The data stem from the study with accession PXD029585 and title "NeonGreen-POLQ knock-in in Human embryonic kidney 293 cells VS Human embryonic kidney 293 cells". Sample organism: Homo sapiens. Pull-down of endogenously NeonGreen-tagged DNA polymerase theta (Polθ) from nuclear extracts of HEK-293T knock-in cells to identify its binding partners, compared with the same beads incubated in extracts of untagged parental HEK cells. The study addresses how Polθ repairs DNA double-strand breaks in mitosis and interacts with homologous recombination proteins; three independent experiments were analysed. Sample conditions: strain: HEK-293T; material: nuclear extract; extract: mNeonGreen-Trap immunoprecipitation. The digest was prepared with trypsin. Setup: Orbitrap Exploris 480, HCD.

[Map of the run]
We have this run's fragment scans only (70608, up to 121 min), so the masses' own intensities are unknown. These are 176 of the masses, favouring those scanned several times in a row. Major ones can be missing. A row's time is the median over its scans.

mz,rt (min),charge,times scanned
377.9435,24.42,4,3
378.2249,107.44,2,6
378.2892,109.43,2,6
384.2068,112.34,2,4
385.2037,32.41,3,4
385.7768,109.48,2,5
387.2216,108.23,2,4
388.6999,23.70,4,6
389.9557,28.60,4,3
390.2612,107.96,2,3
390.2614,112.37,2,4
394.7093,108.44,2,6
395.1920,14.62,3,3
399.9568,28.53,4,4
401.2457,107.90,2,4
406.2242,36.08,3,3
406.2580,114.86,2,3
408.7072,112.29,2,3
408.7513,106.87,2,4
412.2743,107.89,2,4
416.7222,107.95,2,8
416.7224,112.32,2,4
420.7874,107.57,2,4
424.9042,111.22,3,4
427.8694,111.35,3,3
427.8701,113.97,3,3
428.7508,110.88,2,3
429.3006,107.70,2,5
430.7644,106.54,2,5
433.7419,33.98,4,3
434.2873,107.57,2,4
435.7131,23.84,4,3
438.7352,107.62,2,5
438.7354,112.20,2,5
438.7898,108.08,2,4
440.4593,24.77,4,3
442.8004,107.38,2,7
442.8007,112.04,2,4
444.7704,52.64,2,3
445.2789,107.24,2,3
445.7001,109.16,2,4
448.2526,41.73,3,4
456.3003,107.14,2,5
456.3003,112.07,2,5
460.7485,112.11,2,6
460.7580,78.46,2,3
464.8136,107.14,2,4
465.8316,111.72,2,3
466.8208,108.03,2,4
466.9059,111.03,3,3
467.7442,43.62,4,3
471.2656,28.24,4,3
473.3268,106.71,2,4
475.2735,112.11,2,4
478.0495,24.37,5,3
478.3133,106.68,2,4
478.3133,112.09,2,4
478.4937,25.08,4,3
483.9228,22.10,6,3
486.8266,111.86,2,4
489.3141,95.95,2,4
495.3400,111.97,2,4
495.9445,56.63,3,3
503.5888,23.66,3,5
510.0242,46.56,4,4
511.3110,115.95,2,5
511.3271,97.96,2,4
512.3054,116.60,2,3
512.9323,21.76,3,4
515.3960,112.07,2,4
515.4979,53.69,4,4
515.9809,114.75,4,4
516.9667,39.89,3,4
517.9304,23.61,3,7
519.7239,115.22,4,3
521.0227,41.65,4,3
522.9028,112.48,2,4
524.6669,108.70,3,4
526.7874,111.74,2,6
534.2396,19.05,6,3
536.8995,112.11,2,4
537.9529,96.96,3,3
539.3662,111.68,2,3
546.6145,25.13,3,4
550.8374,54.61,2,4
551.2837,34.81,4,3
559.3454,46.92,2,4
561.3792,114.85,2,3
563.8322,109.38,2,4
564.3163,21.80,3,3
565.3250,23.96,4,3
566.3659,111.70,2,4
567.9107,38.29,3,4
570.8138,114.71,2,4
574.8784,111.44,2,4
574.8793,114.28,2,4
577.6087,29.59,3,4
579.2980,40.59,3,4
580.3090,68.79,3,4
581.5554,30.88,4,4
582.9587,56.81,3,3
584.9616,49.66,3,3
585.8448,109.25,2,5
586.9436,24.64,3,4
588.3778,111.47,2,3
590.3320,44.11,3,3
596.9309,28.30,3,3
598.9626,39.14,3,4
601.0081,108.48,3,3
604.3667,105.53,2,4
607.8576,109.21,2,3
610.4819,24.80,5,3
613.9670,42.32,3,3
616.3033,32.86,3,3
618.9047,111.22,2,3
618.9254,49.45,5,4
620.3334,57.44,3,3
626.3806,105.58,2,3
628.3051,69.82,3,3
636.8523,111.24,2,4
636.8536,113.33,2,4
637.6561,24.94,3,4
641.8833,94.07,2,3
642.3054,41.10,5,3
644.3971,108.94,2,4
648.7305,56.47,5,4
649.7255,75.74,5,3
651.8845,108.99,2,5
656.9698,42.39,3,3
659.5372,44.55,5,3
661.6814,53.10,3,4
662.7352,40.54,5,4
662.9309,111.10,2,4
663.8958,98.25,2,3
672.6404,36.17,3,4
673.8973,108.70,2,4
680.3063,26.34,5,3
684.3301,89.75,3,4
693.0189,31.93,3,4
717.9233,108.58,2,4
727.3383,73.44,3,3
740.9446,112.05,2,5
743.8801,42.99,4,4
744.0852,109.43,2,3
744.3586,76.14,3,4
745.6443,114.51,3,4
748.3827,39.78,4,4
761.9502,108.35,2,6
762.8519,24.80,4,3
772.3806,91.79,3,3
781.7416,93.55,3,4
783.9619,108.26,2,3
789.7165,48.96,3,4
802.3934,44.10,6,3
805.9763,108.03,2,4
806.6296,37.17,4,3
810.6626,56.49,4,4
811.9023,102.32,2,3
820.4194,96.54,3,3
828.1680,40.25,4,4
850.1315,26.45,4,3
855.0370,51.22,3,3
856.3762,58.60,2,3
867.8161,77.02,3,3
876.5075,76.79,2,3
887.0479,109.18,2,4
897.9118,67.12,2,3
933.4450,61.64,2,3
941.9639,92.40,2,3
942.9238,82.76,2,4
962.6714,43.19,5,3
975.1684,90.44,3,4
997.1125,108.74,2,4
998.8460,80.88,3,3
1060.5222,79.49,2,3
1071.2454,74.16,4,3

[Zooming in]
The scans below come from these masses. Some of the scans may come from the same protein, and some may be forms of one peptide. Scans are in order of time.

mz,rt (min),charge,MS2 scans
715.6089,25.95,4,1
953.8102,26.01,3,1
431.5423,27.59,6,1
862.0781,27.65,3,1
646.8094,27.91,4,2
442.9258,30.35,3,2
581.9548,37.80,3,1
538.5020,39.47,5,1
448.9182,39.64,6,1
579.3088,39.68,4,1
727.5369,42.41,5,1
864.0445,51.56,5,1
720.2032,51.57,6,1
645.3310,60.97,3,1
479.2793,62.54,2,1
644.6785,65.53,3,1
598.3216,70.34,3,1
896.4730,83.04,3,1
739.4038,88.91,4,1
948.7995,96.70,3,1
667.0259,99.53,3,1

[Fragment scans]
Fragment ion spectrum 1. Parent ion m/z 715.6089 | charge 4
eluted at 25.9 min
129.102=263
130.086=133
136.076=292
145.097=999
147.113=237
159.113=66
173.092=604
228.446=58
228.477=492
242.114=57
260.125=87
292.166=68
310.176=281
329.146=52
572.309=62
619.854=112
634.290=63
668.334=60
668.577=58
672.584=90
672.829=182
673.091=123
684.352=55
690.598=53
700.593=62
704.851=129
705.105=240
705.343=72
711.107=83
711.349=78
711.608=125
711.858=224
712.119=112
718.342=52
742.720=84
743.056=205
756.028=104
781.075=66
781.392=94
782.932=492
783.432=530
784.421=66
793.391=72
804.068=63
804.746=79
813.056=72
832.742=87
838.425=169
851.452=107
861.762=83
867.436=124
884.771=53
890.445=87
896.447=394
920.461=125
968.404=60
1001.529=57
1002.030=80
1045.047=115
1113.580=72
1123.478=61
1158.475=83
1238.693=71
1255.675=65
Leading candidate: TASSTADHSATQHPTQPHRPSQLIYK (very high, 99%)
From: Zinc finger protein 592 (ZNF592, Q92610)
Peak annotations:
m/z 145.097: a2+
m/z 173.092: b2+
m/z 783.432: y13++ isotope
m/z 782.932: y13++
m/z 896.447: y24+++
m/z 136.076: imm Y
m/z 310.176: y2+
m/z 129.102: y1-H2O+
m/z 147.113: y1+
m/z 743.056: y19+++ isotope
m/z 838.425: y22+++
m/z 130.086: y1-NH3+
m/z 867.436: y23+++
m/z 1045.047: y18++
m/z 619.854: y10++
m/z 672.584: y24++++
m/z 260.125: b3+
m/z 742.720: y19+++
m/z 711.107: prec-H2O++++
m/z 1002.030: y17++ isotope
m/z 804.746: y21+++
m/z 711.349: prec-NH3++++
m/z 813.056: b23+++
m/z 1113.580: y19++
m/z 1238.693: y10+
m/z 292.166: y2-H2O+
m/z 1001.529: y17++
m/z 242.114: b3-H2O+
m/z 329.146: b4-H2O+

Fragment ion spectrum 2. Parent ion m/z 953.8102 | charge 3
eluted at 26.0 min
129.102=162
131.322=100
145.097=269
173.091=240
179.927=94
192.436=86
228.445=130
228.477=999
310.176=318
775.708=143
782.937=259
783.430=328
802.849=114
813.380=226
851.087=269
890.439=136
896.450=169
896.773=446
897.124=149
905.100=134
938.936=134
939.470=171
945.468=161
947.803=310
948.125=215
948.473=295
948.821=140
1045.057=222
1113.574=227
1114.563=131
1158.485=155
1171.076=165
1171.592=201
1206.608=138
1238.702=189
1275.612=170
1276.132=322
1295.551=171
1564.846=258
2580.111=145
Same neutral mass as scan 1, in a different charge state and at about the same time. Shared peaks include that scan's b2+, y2+, y10+, y13++, y18++ and y19++.
Leading candidate: TASSTADHSATQHPTQPHRPSQLIYK (high, 90%)
From: Zinc finger protein 592 (ZNF592, Q92610)
Peak annotations:
m/z 310.176: y2+
m/z 947.803: prec-H2O+++
m/z 145.097: a2+
m/z 782.937: y13++
m/z 1564.846: y13+
m/z 173.091: b2+
m/z 1113.574: y19++
m/z 1045.057: y18++
m/z 948.125: prec-NH3+++
m/z 1238.702: y10+
m/z 1295.551: b13+
m/z 1275.612: b24++
m/z 1171.076: y20++
m/z 129.102: y1-H2O+
m/z 1158.485: b12+
m/z 1206.608: y21++
m/z 802.849: b16-NH3++

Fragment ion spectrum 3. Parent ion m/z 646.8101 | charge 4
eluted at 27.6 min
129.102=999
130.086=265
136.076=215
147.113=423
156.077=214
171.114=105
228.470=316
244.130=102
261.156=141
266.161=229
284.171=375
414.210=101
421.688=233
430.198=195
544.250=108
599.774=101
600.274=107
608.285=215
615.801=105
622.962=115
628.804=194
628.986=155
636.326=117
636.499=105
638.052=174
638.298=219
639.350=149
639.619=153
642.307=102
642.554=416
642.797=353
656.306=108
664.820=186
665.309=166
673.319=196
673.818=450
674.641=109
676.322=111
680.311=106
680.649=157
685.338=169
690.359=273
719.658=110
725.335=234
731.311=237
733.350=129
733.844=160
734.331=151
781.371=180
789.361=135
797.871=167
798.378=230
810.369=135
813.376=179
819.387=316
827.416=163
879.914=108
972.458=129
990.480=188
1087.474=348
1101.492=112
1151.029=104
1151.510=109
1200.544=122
Leading candidate: KDTERNDIQDLHEYHSGYVHK (very high, 99%)
From: Probable helicase senataxin (SETX, Q7Z333)
Peak annotations:
m/z 129.102: y1-H2O+
m/z 147.113: y1+
m/z 642.554: prec-NH3++++
m/z 284.171: y2+
m/z 819.387: y20+++
m/z 690.359: y6+
m/z 130.086: y1-NH3+
m/z 421.688: b7-NH3++
m/z 798.378: y13-NH3++
m/z 266.161: y2-H2O+
m/z 608.285: b10++
m/z 136.076: imm Y
m/z 673.319: y6-NH3+
m/z 430.198: b7++
m/z 628.804: y10++
m/z 990.480: y8+
m/z 664.820: b11++
m/z 813.376: b20+++
m/z 685.338: y11++
m/z 797.871: b13++
m/z 827.416: y7+
m/z 733.844: y12-H2O++
m/z 680.649: b17+++ isotope
m/z 734.331: y12-NH3++
m/z 789.361: b13-NH3++
m/z 733.350: b12++
m/z 972.458: b8+
m/z 1101.492: b18++
m/z 676.322: y11-H2O++
m/z 656.306: b11-NH3++
m/z 600.274: b10-NH3++ isotope
m/z 680.311: b17+++
m/z 1151.029: b19++
m/z 244.130: b2+
m/z 642.307: prec-H2O++++
m/z 599.774: b10-NH3++
m/z 414.210: y7++

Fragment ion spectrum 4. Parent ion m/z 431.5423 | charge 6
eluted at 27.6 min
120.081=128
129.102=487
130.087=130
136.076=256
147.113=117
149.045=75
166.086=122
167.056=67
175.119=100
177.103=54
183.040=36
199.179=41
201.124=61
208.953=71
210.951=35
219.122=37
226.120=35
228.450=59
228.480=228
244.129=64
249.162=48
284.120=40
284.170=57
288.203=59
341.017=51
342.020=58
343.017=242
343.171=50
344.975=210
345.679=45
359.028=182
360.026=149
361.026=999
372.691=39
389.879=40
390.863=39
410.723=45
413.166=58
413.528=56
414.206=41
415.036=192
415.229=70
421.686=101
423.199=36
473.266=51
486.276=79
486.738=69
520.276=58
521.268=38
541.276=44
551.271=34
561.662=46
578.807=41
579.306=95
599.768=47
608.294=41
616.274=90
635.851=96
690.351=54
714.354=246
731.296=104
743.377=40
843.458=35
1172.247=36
Same neutral mass as scan 3, in a different charge state and at about the same time. The peaks in common include scan 3's b2+, b10++, y1+, y2+, y6+ and y7++.
Leading candidate: KDTERNDIQDLHEYHSGYVHK (high, 90%)
From: Probable helicase senataxin (SETX, Q7Z333)
Peak annotations:
m/z 129.102: y1-H2O+
m/z 136.076: imm Y
m/z 130.087: y1-NH3+
m/z 147.113: y1+
m/z 421.686: b7-NH3++
m/z 486.738: b8++
m/z 244.129: b2+
m/z 284.170: y2+
m/z 690.351: y6+
m/z 599.768: b10-NH3++
m/z 345.679: y6++
m/z 608.294: b10++
m/z 414.206: y7++
m/z 372.691: b6++
m/z 226.120: b2-H2O+

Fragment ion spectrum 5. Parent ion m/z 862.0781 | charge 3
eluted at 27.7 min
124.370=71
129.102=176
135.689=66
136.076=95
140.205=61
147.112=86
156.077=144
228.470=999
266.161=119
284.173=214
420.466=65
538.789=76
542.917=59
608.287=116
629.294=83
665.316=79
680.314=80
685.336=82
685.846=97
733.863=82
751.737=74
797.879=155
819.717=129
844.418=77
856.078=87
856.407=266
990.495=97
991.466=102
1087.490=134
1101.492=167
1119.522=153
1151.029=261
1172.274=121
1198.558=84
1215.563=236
Same neutral mass as scan 3, in a different charge state and at about the same time. Shared peaks include that scan's b10++, b13++, b18++, b19++, y1+, y2+, y8+ and y11++.
Leading candidate: KDTERNDIQDLHEYHSGYVHK (high, 90%)
From: Probable helicase senataxin (SETX, Q7Z333)
Peak annotations:
m/z 856.407: prec-NH3+++
m/z 1151.029: b19++
m/z 1215.563: b10+
m/z 284.173: y2+
m/z 129.102: y1-H2O+
m/z 1101.492: b18++
m/z 797.879: b13++
m/z 1119.522: y9+
m/z 266.161: y2-H2O+
m/z 608.287: b10++
m/z 991.466: b16++
m/z 990.495: y8+
m/z 136.076: imm Y
m/z 856.078: prec-H2O+++
m/z 147.112: y1+
m/z 685.336: y11++

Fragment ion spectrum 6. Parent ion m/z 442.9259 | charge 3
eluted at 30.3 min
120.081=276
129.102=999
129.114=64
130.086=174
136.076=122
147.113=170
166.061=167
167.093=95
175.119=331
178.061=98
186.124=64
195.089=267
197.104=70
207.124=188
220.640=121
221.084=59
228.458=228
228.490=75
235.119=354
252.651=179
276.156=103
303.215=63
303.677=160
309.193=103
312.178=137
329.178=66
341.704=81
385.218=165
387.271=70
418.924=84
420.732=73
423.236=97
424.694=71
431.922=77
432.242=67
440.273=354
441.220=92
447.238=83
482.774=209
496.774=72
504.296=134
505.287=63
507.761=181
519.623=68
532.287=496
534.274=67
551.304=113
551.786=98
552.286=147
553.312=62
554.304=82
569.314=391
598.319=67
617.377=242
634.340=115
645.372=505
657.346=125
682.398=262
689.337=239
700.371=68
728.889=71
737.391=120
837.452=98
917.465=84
Leading candidate: LRDFLLEHRK (very high, 99%)
From: Syntaxin-18 (STX18, Q9P2W9)
Peak annotations:
m/z 129.102: y1-H2O+
m/z 645.372: b5+
m/z 532.287: b4+
m/z 569.314: y4+
m/z 440.273: y3+
m/z 120.081: imm F
m/z 682.398: y5+
m/z 617.377: a5+
m/z 130.086: y1-NH3+
m/z 147.113: y1+
m/z 385.218: b3+
m/z 552.286: y4-NH3+
m/z 504.296: a4+
m/z 220.640: y3++
m/z 551.304: y4-H2O+
m/z 276.156: y4-H2O++
m/z 341.704: y5++
m/z 129.114: imm R
m/z 303.215: y2+
Another precursor seems to contribute: GSRVPHPHPHPPPYPHFTR, 5+, precursor 443.43. Ions: y1+ 175.119, y3+ 423.236, b6+ 634.340, y5+ 657.346, y7+ 917.465

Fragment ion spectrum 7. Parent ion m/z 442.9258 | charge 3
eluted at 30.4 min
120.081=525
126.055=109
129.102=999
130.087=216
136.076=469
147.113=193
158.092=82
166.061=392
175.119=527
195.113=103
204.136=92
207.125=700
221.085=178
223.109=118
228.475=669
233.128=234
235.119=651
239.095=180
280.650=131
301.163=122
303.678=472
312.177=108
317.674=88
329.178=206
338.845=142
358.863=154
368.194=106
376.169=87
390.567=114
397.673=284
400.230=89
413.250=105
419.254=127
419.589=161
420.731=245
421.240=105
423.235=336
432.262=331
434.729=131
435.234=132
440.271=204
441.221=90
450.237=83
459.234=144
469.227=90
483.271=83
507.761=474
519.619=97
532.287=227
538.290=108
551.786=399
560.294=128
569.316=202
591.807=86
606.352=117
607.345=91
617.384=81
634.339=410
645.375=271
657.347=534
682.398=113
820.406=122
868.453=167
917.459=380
The same precursor as scan 6 and at about the same time. Recurring here: that scan's b4+, b5+, y1+, y3+, y4+ and y5+.
Leading candidate: LRDFLLEHRK (high, 90%)
From: Syntaxin-18 (STX18, Q9P2W9)
Peak annotations:
m/z 129.102: y1-H2O+
m/z 120.081: imm F
m/z 645.375: b5+
m/z 532.287: b4+
m/z 130.087: y1-NH3+
m/z 440.271: y3+
m/z 569.316: y4+
m/z 147.113: y1+
m/z 682.398: y5+
m/z 368.194: b3-NH3+
m/z 607.345: y9++
Another precursor seems to contribute: GSRVPHPHPHPPPYPHFTR, 5+, precursor 443.43. Ions: y1+ 175.119, b3+ 301.163, b4+ 400.230, y3+ 423.235, y4+ 560.294, b6+ 634.339, y5+ 657.347, y6+ 820.406, b8+ 868.453, y7+ 917.459

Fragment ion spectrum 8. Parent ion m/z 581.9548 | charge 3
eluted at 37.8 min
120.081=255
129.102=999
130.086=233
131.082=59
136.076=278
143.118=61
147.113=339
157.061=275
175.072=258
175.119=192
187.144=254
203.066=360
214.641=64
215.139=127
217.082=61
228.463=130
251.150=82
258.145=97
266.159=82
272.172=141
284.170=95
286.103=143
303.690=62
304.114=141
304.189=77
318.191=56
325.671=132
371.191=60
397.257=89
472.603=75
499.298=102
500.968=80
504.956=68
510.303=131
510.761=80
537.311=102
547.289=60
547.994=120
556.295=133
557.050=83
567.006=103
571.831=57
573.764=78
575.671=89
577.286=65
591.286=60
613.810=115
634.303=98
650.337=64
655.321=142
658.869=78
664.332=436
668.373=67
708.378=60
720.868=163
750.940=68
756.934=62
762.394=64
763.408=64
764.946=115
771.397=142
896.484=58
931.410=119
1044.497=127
Leading candidate: SDTLTDSQIDRDLHK (very high, 99%)
From: Probable helicase senataxin (SETX, Q7Z333)
Peak annotations:
m/z 129.102: y1-H2O+
m/z 664.332: y11++
m/z 203.066: b2+
m/z 147.113: y1+
m/z 175.072: a2+
m/z 130.086: y1-NH3+
m/z 720.868: y12++
m/z 286.103: b3-H2O+
m/z 771.397: y13++
m/z 655.321: y11-H2O++
m/z 304.114: b3+
m/z 556.295: y9++
m/z 613.810: y10++
m/z 284.170: y2+
m/z 397.257: y3+
m/z 266.159: y2-H2O+
m/z 668.373: y5+
m/z 762.394: y13-H2O++
m/z 547.289: y9-H2O++
m/z 896.484: y7+

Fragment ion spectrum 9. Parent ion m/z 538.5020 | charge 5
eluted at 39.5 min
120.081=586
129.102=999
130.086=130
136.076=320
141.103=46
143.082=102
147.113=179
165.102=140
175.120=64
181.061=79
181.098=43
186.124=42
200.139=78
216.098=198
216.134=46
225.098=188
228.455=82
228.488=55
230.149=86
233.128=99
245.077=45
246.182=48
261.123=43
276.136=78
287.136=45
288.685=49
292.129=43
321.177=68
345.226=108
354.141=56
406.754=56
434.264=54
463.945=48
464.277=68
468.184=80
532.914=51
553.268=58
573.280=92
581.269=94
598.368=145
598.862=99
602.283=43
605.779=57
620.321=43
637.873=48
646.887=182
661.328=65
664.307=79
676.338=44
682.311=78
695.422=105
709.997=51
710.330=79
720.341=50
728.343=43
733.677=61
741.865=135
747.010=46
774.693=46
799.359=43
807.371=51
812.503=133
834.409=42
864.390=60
Leading candidate: AADEDVFRKPGLPPPASKPLRPTTK (high, 90%)
From: Probable helicase senataxin (SETX, Q7Z333)
Peak annotations:
m/z 129.102: y1-H2O+
m/z 120.081: imm F
m/z 646.887: y12++
m/z 147.113: y1+
m/z 598.368: y11++
m/z 812.503: y7+
m/z 130.086: y1-NH3+
m/z 695.422: y13++
m/z 143.082: b2+
m/z 230.149: y2-H2O+
m/z 464.277: y13+++ isotope
m/z 406.754: y7++
m/z 637.873: y12-H2O++
m/z 463.945: y13+++

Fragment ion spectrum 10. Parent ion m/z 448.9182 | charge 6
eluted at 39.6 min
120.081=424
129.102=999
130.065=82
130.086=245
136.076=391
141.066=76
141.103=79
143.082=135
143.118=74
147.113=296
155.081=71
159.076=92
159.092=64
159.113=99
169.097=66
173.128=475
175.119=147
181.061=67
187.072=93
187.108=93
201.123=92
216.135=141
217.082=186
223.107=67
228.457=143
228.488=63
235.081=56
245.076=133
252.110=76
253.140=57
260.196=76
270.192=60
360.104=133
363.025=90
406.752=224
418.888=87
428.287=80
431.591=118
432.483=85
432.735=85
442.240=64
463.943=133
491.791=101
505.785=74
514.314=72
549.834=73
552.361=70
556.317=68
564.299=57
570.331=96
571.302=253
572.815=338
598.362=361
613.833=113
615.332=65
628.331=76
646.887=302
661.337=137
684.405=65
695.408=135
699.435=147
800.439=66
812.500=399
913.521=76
The same neutral mass as scan 9, in a different charge state and at about the same time. The peaks in common include that scan's b2+, y1+, y7+, y7++, y11++, y12++, y13++ and y13+++.
Leading candidate: AADEDVFRKPGLPPPASKPLRPTTK (high, 90%)
From: Probable helicase senataxin (SETX, Q7Z333)
Peak annotations:
m/z 129.102: y1-H2O+
m/z 120.081: imm F
m/z 812.500: y7+
m/z 598.362: y11++
m/z 646.887: y12++
m/z 147.113: y1+
m/z 130.086: y1-NH3+
m/z 406.752: y7++
m/z 143.082: b2+
m/z 695.408: y13++
m/z 463.943: y13+++
m/z 360.104: int DED
m/z 431.591: y12+++
m/z 549.834: y10++
m/z 514.314: y9++

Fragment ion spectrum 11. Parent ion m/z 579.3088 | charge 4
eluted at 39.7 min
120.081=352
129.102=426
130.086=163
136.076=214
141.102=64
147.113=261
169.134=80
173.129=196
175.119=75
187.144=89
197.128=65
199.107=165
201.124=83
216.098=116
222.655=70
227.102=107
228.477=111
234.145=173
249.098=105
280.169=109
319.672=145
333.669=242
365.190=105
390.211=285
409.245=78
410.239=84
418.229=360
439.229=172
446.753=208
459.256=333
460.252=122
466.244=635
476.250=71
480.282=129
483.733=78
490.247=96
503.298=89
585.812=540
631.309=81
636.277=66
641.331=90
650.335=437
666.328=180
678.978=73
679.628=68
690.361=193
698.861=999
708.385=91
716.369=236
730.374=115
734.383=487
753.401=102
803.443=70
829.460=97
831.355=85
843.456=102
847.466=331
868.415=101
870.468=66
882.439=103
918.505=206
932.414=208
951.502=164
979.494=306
Leading candidate: SLTHPPTIAPEGSRPQGGLPSSK (very high, 99%)
From: Probable helicase senataxin (SETX, Q7Z333)
Peak annotations:
m/z 698.861: y14++
m/z 466.244: y14+++
m/z 585.812: y12++
m/z 734.383: b7+
m/z 650.335: y13++
m/z 129.102: y1-H2O+
m/z 418.229: y4+
m/z 847.466: b8+
m/z 147.113: y1+
m/z 716.369: b7-H2O+
m/z 918.505: b9+
m/z 173.129: a2+
m/z 234.145: y2+
m/z 439.229: b4+
m/z 199.107: int PT
m/z 130.086: y1-NH3+
m/z 480.282: int PPTIA
m/z 227.102: int PE
m/z 829.460: b8-H2O+
m/z 641.331: y13-H2O++
m/z 201.124: b2+
m/z 409.245: int PPTI
m/z 870.468: y9+
Another precursor seems to contribute: VRGESHLLLVGDPGTGK, 3+, precursor 578.99. Ions: y5+ 459.256, b6+ 666.328, y8+ 730.374, y9+ 843.456

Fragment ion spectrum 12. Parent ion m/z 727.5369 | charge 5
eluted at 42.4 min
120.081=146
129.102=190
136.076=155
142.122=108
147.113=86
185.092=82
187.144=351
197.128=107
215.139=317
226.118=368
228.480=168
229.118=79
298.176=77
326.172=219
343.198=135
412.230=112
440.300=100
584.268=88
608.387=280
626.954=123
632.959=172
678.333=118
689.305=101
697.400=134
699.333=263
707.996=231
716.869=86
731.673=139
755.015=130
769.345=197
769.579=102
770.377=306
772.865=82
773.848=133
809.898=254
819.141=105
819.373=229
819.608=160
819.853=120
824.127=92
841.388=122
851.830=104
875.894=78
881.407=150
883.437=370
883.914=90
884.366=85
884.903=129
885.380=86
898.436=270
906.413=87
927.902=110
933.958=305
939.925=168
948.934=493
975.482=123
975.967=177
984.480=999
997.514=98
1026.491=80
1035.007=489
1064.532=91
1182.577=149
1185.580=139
Leading candidate: RLLGPAPEDDGGHNDHSQPQASQDQDSHTLSPQV (high, 90%)
From: Zinc finger protein 592 (ZNF592, Q92610)
Peak annotations:
m/z 948.934: b18++
m/z 226.118: int GPA
m/z 608.387: b6+
m/z 707.996: b20+++
m/z 819.373: y22+++
m/z 326.172: y3-NH3+
m/z 632.959: b18+++
m/z 939.925: b18-H2O++
m/z 731.673: b21+++
m/z 343.198: y3+
m/z 884.903: b17++
m/z 841.388: b16++
m/z 440.300: b4+
m/z 1064.532: b10+
m/z 772.865: b15++
m/z 229.118: y2-NH3+
m/z 875.894: b17-H2O++
m/z 298.176: int LSP

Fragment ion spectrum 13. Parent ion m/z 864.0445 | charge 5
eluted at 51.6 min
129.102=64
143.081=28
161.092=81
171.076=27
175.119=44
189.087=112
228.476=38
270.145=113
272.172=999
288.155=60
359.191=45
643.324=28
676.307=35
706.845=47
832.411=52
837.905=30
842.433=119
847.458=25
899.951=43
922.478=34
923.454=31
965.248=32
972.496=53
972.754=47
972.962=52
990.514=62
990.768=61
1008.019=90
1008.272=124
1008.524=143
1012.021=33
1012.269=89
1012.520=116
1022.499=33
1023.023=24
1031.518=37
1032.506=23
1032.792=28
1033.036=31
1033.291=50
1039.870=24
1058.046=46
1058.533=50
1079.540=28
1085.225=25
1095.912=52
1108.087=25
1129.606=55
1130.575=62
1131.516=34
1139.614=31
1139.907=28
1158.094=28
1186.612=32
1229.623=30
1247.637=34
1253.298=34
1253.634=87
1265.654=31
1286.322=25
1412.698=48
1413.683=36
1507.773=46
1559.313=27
Leading candidate: TSVAASLYHTPSDSKEITLTVTSKDPERPPVHDQLQDPR (high, 90%)
From: Probable helicase senataxin (SETX, Q7Z333)
Peak annotations:
m/z 272.172: y2+
m/z 842.433: y14++
m/z 270.145: b3-H2O+
m/z 189.087: b2+
m/z 161.092: a2+
m/z 288.155: b3+
m/z 1058.046: y18++
m/z 359.191: b4+
m/z 175.119: y1+
m/z 899.951: y15++
m/z 1031.518: b10+
m/z 1186.612: y10-H2O+
m/z 837.905: b16++
m/z 1229.623: y32+++
m/z 1158.094: y20++
m/z 143.081: int AA
m/z 171.076: b2-H2O+

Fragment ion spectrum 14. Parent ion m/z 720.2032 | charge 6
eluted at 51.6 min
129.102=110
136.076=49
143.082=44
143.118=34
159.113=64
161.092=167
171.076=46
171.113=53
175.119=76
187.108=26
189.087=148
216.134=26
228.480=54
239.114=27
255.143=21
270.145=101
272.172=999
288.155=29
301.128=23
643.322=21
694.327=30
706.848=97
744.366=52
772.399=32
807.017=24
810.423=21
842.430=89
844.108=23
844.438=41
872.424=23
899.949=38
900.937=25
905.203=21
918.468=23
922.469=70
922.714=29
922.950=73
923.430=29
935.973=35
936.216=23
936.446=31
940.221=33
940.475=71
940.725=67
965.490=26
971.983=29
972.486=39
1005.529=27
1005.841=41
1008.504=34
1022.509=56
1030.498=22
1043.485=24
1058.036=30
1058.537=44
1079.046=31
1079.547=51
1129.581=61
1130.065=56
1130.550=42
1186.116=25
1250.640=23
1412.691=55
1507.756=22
Same neutral mass as scan 13, in a different charge state and at about the same time. The peaks in common include that scan's b2+, b3+, y1+, y2+, y14++, y15++ and y18++.
Leading candidate: TSVAASLYHTPSDSKEITLTVTSKDPERPPVHDQLQDPR (high, 90%)
From: Probable helicase senataxin (SETX, Q7Z333)
Peak annotations:
m/z 272.172: y2+
m/z 161.092: a2+
m/z 189.087: b2+
m/z 270.145: b3-H2O+
m/z 842.430: y14++
m/z 175.119: y1+
m/z 159.113: int SV-CO
m/z 1129.581: y30+++
m/z 171.113: int VA
m/z 136.076: imm Y
m/z 171.076: b2-H2O+
m/z 1058.537: y18++ isotope
m/z 143.082: int AA
m/z 1005.841: b28+++
m/z 899.949: y15++
m/z 935.973: b18-H2O++
m/z 143.118: int VA-CO
m/z 772.399: y20+++
m/z 936.446: b18-NH3++
m/z 1058.036: y18++
m/z 288.155: b3+
m/z 239.114: int HT
m/z 216.134: int SK
m/z 187.108: int SV
m/z 301.128: int YH
m/z 1250.640: b24-H2O++
m/z 255.143: y2-NH3+

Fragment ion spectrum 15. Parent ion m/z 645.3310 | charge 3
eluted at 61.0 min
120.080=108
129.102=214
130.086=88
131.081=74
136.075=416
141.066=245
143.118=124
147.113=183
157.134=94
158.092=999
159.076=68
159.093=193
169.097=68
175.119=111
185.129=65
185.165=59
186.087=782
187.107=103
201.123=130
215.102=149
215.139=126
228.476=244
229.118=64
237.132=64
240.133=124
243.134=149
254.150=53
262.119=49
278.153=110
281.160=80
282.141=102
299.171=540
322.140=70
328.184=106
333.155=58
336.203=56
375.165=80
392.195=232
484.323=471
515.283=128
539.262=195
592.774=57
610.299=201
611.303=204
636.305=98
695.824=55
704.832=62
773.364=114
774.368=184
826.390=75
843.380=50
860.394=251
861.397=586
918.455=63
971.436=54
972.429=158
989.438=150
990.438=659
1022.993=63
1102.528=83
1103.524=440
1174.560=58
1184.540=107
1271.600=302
Leading candidate: VDLVVHPSMDQNDPLVR (very high, 99%)
From: General transcription factor 3C polypeptide 1 (GTF3C1, Q12789)
Peak annotations:
m/z 158.092: y1-NH3+
m/z 484.323: y4+
m/z 1271.600: y11+
m/z 611.303: b11++
m/z 159.093: y1-NH3+ isotope
m/z 774.368: b14++
m/z 215.102: b2+
m/z 175.119: y1+
m/z 328.184: b3+
m/z 187.107: a2+
m/z 636.305: y11++
m/z 704.832: y12++
m/z 1174.560: y10+
m/z 336.203: int VVH
m/z 695.824: y12-H2O++
Another precursor seems to contribute: NALESYAFNMK, 2+, precursor 644.31. Ions: y1+ 147.113, b2+ 186.087, y2+ 278.153, b3+ 299.171, y3+ 392.195, y4+ 539.262, y5+ 610.299, y6+ 773.364, y7+ 860.394, y8+ 989.438, y9+ 1102.528

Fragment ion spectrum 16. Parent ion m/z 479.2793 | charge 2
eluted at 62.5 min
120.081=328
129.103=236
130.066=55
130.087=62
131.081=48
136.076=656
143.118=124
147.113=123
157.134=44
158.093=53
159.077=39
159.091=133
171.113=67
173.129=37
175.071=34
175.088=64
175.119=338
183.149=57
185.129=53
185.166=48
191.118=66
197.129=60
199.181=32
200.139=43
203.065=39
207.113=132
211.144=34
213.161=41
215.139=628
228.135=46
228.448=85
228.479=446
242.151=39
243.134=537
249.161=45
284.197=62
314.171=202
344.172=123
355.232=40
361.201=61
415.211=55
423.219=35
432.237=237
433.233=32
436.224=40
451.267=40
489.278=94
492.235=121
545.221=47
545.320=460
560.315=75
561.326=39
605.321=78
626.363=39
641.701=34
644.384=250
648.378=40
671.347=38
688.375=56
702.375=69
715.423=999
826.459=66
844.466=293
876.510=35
Leading candidate: LEAVLAWR (very high, 99%)
From: Tubulin epsilon and delta complex protein 1 (TEDC1, Q86SX3)
Peak annotations:
m/z 715.423: y6+
m/z 215.139: a2+
m/z 243.134: b2+
m/z 545.320: y4+
m/z 175.119: y1+
m/z 844.466: y7+
m/z 644.384: y5+
m/z 432.237: y3+
m/z 314.171: b3+
m/z 159.091: imm W
m/z 143.118: int AV-CO
m/z 344.172: y2-NH3+
m/z 171.113: int AV
m/z 826.459: y7-H2O+
m/z 284.197: int AVL
m/z 361.201: y2+
m/z 415.211: y3-NH3+
m/z 185.129: int LA
m/z 158.093: y1-NH3+
m/z 185.166: int VL-CO
m/z 157.134: int LA-CO
m/z 213.161: int VL
m/z 355.232: int AVLA

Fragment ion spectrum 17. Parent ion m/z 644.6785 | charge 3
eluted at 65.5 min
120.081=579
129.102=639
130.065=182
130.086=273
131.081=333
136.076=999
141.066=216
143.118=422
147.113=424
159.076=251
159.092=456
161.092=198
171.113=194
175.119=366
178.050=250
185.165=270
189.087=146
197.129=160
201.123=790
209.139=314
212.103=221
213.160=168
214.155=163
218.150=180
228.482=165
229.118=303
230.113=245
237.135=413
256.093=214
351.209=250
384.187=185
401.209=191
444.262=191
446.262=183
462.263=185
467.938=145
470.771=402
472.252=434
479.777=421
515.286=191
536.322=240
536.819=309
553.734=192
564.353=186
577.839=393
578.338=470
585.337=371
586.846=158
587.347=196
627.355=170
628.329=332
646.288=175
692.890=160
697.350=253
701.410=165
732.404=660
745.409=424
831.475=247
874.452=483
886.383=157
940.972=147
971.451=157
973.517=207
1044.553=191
Leading candidate: QLYPKENDLVFLAPER (high, 90%)
From: Probable helicase senataxin (SETX, Q7Z333)
Peak annotations:
m/z 136.076: imm Y
m/z 732.404: y6+
m/z 120.081: imm F
m/z 472.252: y4+
m/z 585.337: y5+
m/z 175.119: y1+
m/z 697.350: int PKENDL
m/z 831.475: y7+
m/z 384.187: y3-NH3+
m/z 214.155: a2+
m/z 971.451: b8-NH3+
Another precursor seems to contribute: HVITLHVSALTQTQAVEGEIDLAK, 4+, precursor 644.10. Ions: y1+ 147.113, y2+ 218.150, b2+ 237.135, y4+ 446.262, b5+ 564.353, b6+ 701.410, y7+ 745.409, y8+ 874.452, y9+ 973.517, y10+ 1044.553

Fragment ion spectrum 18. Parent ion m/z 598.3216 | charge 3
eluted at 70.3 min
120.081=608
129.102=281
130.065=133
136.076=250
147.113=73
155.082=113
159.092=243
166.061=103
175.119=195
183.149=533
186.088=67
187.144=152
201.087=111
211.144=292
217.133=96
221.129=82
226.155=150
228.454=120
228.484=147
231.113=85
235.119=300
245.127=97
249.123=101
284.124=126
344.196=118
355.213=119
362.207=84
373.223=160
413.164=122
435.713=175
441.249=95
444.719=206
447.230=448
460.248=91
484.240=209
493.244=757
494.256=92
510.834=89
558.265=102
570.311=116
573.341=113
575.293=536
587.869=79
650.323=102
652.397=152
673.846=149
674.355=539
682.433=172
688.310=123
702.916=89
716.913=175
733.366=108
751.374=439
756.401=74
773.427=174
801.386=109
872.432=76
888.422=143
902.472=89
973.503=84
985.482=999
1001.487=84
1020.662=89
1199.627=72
Leading candidate: RNWIWTSYIINQAK (high, 90%)
From: General transcription factor 3C polypeptide 1 (GTF3C1, Q12789)
Peak annotations:
m/z 129.102: y1-H2O+
m/z 136.076: imm Y
m/z 159.092: imm W
m/z 570.311: b4+
m/z 573.341: y5+
m/z 460.248: y4+
m/z 756.401: b5+
m/z 147.113: y1+
Another precursor seems to contribute: KPFPLVKPLPGEEPLFTIPHTQEAFR, 5+, precursor 598.53. Ions: y1+ 175.119, b2+ 226.155, b3+ 373.223, y5+ 650.323, b6+ 682.433, y6+ 751.374, y8+ 985.482, b9+ 1020.662

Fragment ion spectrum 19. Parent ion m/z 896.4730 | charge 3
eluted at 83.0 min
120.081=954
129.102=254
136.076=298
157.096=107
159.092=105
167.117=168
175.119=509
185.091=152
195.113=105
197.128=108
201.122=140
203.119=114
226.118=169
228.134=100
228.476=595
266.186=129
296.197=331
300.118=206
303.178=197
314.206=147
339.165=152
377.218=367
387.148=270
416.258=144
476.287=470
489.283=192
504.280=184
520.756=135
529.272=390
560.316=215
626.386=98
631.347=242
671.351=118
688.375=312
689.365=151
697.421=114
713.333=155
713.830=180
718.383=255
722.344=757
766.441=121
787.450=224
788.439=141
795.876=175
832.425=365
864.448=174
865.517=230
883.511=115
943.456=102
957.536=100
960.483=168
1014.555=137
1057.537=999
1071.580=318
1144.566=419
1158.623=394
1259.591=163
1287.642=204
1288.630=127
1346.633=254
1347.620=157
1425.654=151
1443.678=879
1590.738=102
Leading candidate: LSLLAQASVITFPSDSPQNSSQLQR (very high, 99%)
From: Probable helicase senataxin (SETX, Q7Z333)
Peak annotations:
m/z 1057.537: y9+
m/z 120.081: imm F
m/z 1443.678: y13+
m/z 722.344: y13++
m/z 175.119: y1+
m/z 1144.566: y10+
m/z 529.272: y9++
m/z 832.425: y7+
m/z 296.197: b3-H2O+
m/z 387.148: int PSDS
m/z 718.383: y6+
m/z 1346.633: y12+
m/z 631.347: y5+
m/z 865.517: b9-H2O+
m/z 300.118: int PSD
m/z 1287.642: y24++
m/z 303.178: y2+
m/z 713.830: y13-NH3++
m/z 795.876: y14++
m/z 226.118: int PQ
m/z 960.483: y8+
m/z 1259.591: y11+
m/z 713.333: y13-H2O++
m/z 185.091: int PS
m/z 1425.654: y13-H2O+
m/z 314.206: b3+
m/z 416.258: y3+
m/z 201.122: b2+
m/z 520.756: y9-NH3++
m/z 766.441: b8-H2O+
m/z 883.511: b9+
m/z 697.421: b7+
m/z 157.096: int PS-CO
m/z 943.456: y8-NH3+
m/z 1590.738: y14+
m/z 626.386: b6+

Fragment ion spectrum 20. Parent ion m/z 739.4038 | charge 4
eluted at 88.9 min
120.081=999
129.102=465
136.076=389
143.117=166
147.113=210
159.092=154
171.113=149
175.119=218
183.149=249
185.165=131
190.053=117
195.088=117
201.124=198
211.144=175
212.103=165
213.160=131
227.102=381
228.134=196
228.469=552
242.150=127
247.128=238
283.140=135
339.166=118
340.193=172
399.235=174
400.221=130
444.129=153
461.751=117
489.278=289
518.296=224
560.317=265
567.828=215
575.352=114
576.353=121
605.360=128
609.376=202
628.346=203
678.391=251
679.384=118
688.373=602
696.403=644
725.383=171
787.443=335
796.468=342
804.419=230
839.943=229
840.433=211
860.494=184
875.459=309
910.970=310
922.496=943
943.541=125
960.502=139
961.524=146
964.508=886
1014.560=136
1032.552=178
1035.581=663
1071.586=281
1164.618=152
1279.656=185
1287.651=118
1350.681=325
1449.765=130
Leading candidate: RIEPLSPELVAAASAVADSLPFDKQTTK (very high, 99%)
From: Small ribosomal subunit protein mS31 (MRPS31, Q92665)
Peak annotations:
m/z 120.081: imm F
m/z 922.496: b8+
m/z 964.508: y8+
m/z 1035.581: b9+
m/z 696.403: b6+
m/z 129.102: y1-H2O+
m/z 227.102: int EP
m/z 1350.681: y12+
m/z 910.970: y18++
m/z 875.459: y17++
m/z 678.391: b6-H2O+
m/z 183.149: int PL-CO
m/z 804.419: y15++
m/z 839.943: y16++
m/z 518.296: b9++
m/z 567.828: b10++
m/z 147.113: y1+
m/z 609.376: b5+
m/z 201.124: int LS
m/z 1279.656: y11+
m/z 211.144: int PL
m/z 399.235: b3+
m/z 340.193: b6-NH3++
m/z 725.383: y13++
m/z 143.117: int VA-CO
m/z 1164.618: y10+
m/z 171.113: int VA
m/z 960.502: y19++
m/z 185.165: int LV-CO
m/z 213.160: int LV
m/z 1449.765: y13+
m/z 605.360: y5+
m/z 242.150: int VAA
m/z 679.384: b6-NH3+
m/z 461.751: b8++

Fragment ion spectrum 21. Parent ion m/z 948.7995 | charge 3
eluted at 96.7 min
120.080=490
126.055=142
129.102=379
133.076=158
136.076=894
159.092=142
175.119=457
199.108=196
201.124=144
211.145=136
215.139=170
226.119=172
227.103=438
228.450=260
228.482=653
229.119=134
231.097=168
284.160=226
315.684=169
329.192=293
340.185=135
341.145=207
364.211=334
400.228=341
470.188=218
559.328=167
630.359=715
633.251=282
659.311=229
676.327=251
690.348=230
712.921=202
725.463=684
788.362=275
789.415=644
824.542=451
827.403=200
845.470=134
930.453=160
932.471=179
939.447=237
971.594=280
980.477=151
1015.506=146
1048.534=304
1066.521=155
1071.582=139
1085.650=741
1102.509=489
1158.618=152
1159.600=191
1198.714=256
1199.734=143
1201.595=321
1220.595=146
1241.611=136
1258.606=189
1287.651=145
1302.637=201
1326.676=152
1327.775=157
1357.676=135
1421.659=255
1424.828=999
Leading candidate: STLVDNTINLDENLTVSNIESFYSR (high, 90%)
From: Probable helicase senataxin (SETX, Q7Z333)
Peak annotations:
m/z 136.076: imm Y
m/z 120.080: imm F
m/z 1102.509: y9+
m/z 175.119: y1+
m/z 1201.595: y10+
m/z 1048.534: y18-H2O++
m/z 788.362: y6+
m/z 659.311: y5+
m/z 284.160: b3-H2O+
m/z 1302.637: y11+
m/z 827.403: b8-NH3+
m/z 1071.582: b10+
Another precursor seems to contribute: VSDKVM[+15.9949]IPQDEYPEINFVGLLIGPR, 3+, precursor 949.16. Ions: y3+ 329.192, b7+ 789.415, y8+ 824.542, y10+ 1085.650, b11+ 1258.606, y12+ 1327.775, b12+ 1421.659, y13+ 1424.828

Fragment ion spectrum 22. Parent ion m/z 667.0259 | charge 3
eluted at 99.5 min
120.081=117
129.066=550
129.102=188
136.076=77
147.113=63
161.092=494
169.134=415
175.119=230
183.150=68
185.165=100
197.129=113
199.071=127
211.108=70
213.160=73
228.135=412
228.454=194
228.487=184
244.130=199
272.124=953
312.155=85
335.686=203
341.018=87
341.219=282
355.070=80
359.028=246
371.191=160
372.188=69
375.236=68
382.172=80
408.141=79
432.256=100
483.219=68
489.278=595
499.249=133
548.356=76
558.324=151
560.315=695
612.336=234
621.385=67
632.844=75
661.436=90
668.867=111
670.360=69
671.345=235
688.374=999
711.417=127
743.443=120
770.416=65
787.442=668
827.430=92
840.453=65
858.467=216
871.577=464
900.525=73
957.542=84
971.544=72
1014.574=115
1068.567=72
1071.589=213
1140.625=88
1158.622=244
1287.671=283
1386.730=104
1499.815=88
Leading candidate: unidentified

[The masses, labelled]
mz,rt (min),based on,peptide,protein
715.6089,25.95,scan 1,TASSTADHSATQHPTQPHRPSQLIYK,ZNF592
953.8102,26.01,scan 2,TASSTADHSATQHPTQPHRPSQLIYK,ZNF592
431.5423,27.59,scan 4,KDTERNDIQDLHEYHSGYVHK,SETX
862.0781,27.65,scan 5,KDTERNDIQDLHEYHSGYVHK,SETX
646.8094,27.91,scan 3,KDTERNDIQDLHEYHSGYVHK,SETX
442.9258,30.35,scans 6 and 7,LRDFLLEHRK,STX18
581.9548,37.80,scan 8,SDTLTDSQIDRDLHK,SETX
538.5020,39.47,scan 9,AADEDVFRKPGLPPPASKPLRPTTK,SETX
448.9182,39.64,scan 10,AADEDVFRKPGLPPPASKPLRPTTK,SETX
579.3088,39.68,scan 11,SLTHPPTIAPEGSRPQGGLPSSK,SETX
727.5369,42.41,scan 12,RLLGPAPEDDGGHNDHSQPQASQDQDSHTLSPQV,ZNF592
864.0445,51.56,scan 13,TSVAASLYHTPSDSKEITLTVTSKDPERPPVHDQLQDPR,SETX
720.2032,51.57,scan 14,TSVAASLYHTPSDSKEITLTVTSKDPERPPVHDQLQDPR,SETX
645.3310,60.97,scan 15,VDLVVHPSMDQNDPLVR,GTF3C1
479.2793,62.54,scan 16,LEAVLAWR,TEDC1
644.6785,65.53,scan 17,QLYPKENDLVFLAPER,SETX
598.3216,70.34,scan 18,RNWIWTSYIINQAK,GTF3C1
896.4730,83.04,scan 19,LSLLAQASVITFPSDSPQNSSQLQR,SETX
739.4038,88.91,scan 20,RIEPLSPELVAAASAVADSLPFDKQTTK,MRPS31
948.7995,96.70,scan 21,STLVDNTINLDENLTVSNIESFYSR,SETX
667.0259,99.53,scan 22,not assigned,-

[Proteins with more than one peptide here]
- Scans 1, 2 and 12: 2 peptides of Zinc finger protein 592 (ZNF592, Q92610). These scans cover residues 838-863 and 1234-1267 of its 1267 residues.
- Scans 3, 4, 5, 8, 9, 10, 11, 13, 14, 17, 19 and 21: 8 peptides of Probable helicase senataxin (SETX, Q7Z333). These scans cover residues 802-826, 950-989, 1573-1597, 1802-1817, 1823-1843, 2472-2494 and 2502-2540 of its 2677 residues.
- Scans 15 and 18: 2 peptides of General transcription factor 3C polypeptide 1 (GTF3C1, Q12789). These scans cover residues 688-704 and 1129-1142 of its 2109 residues.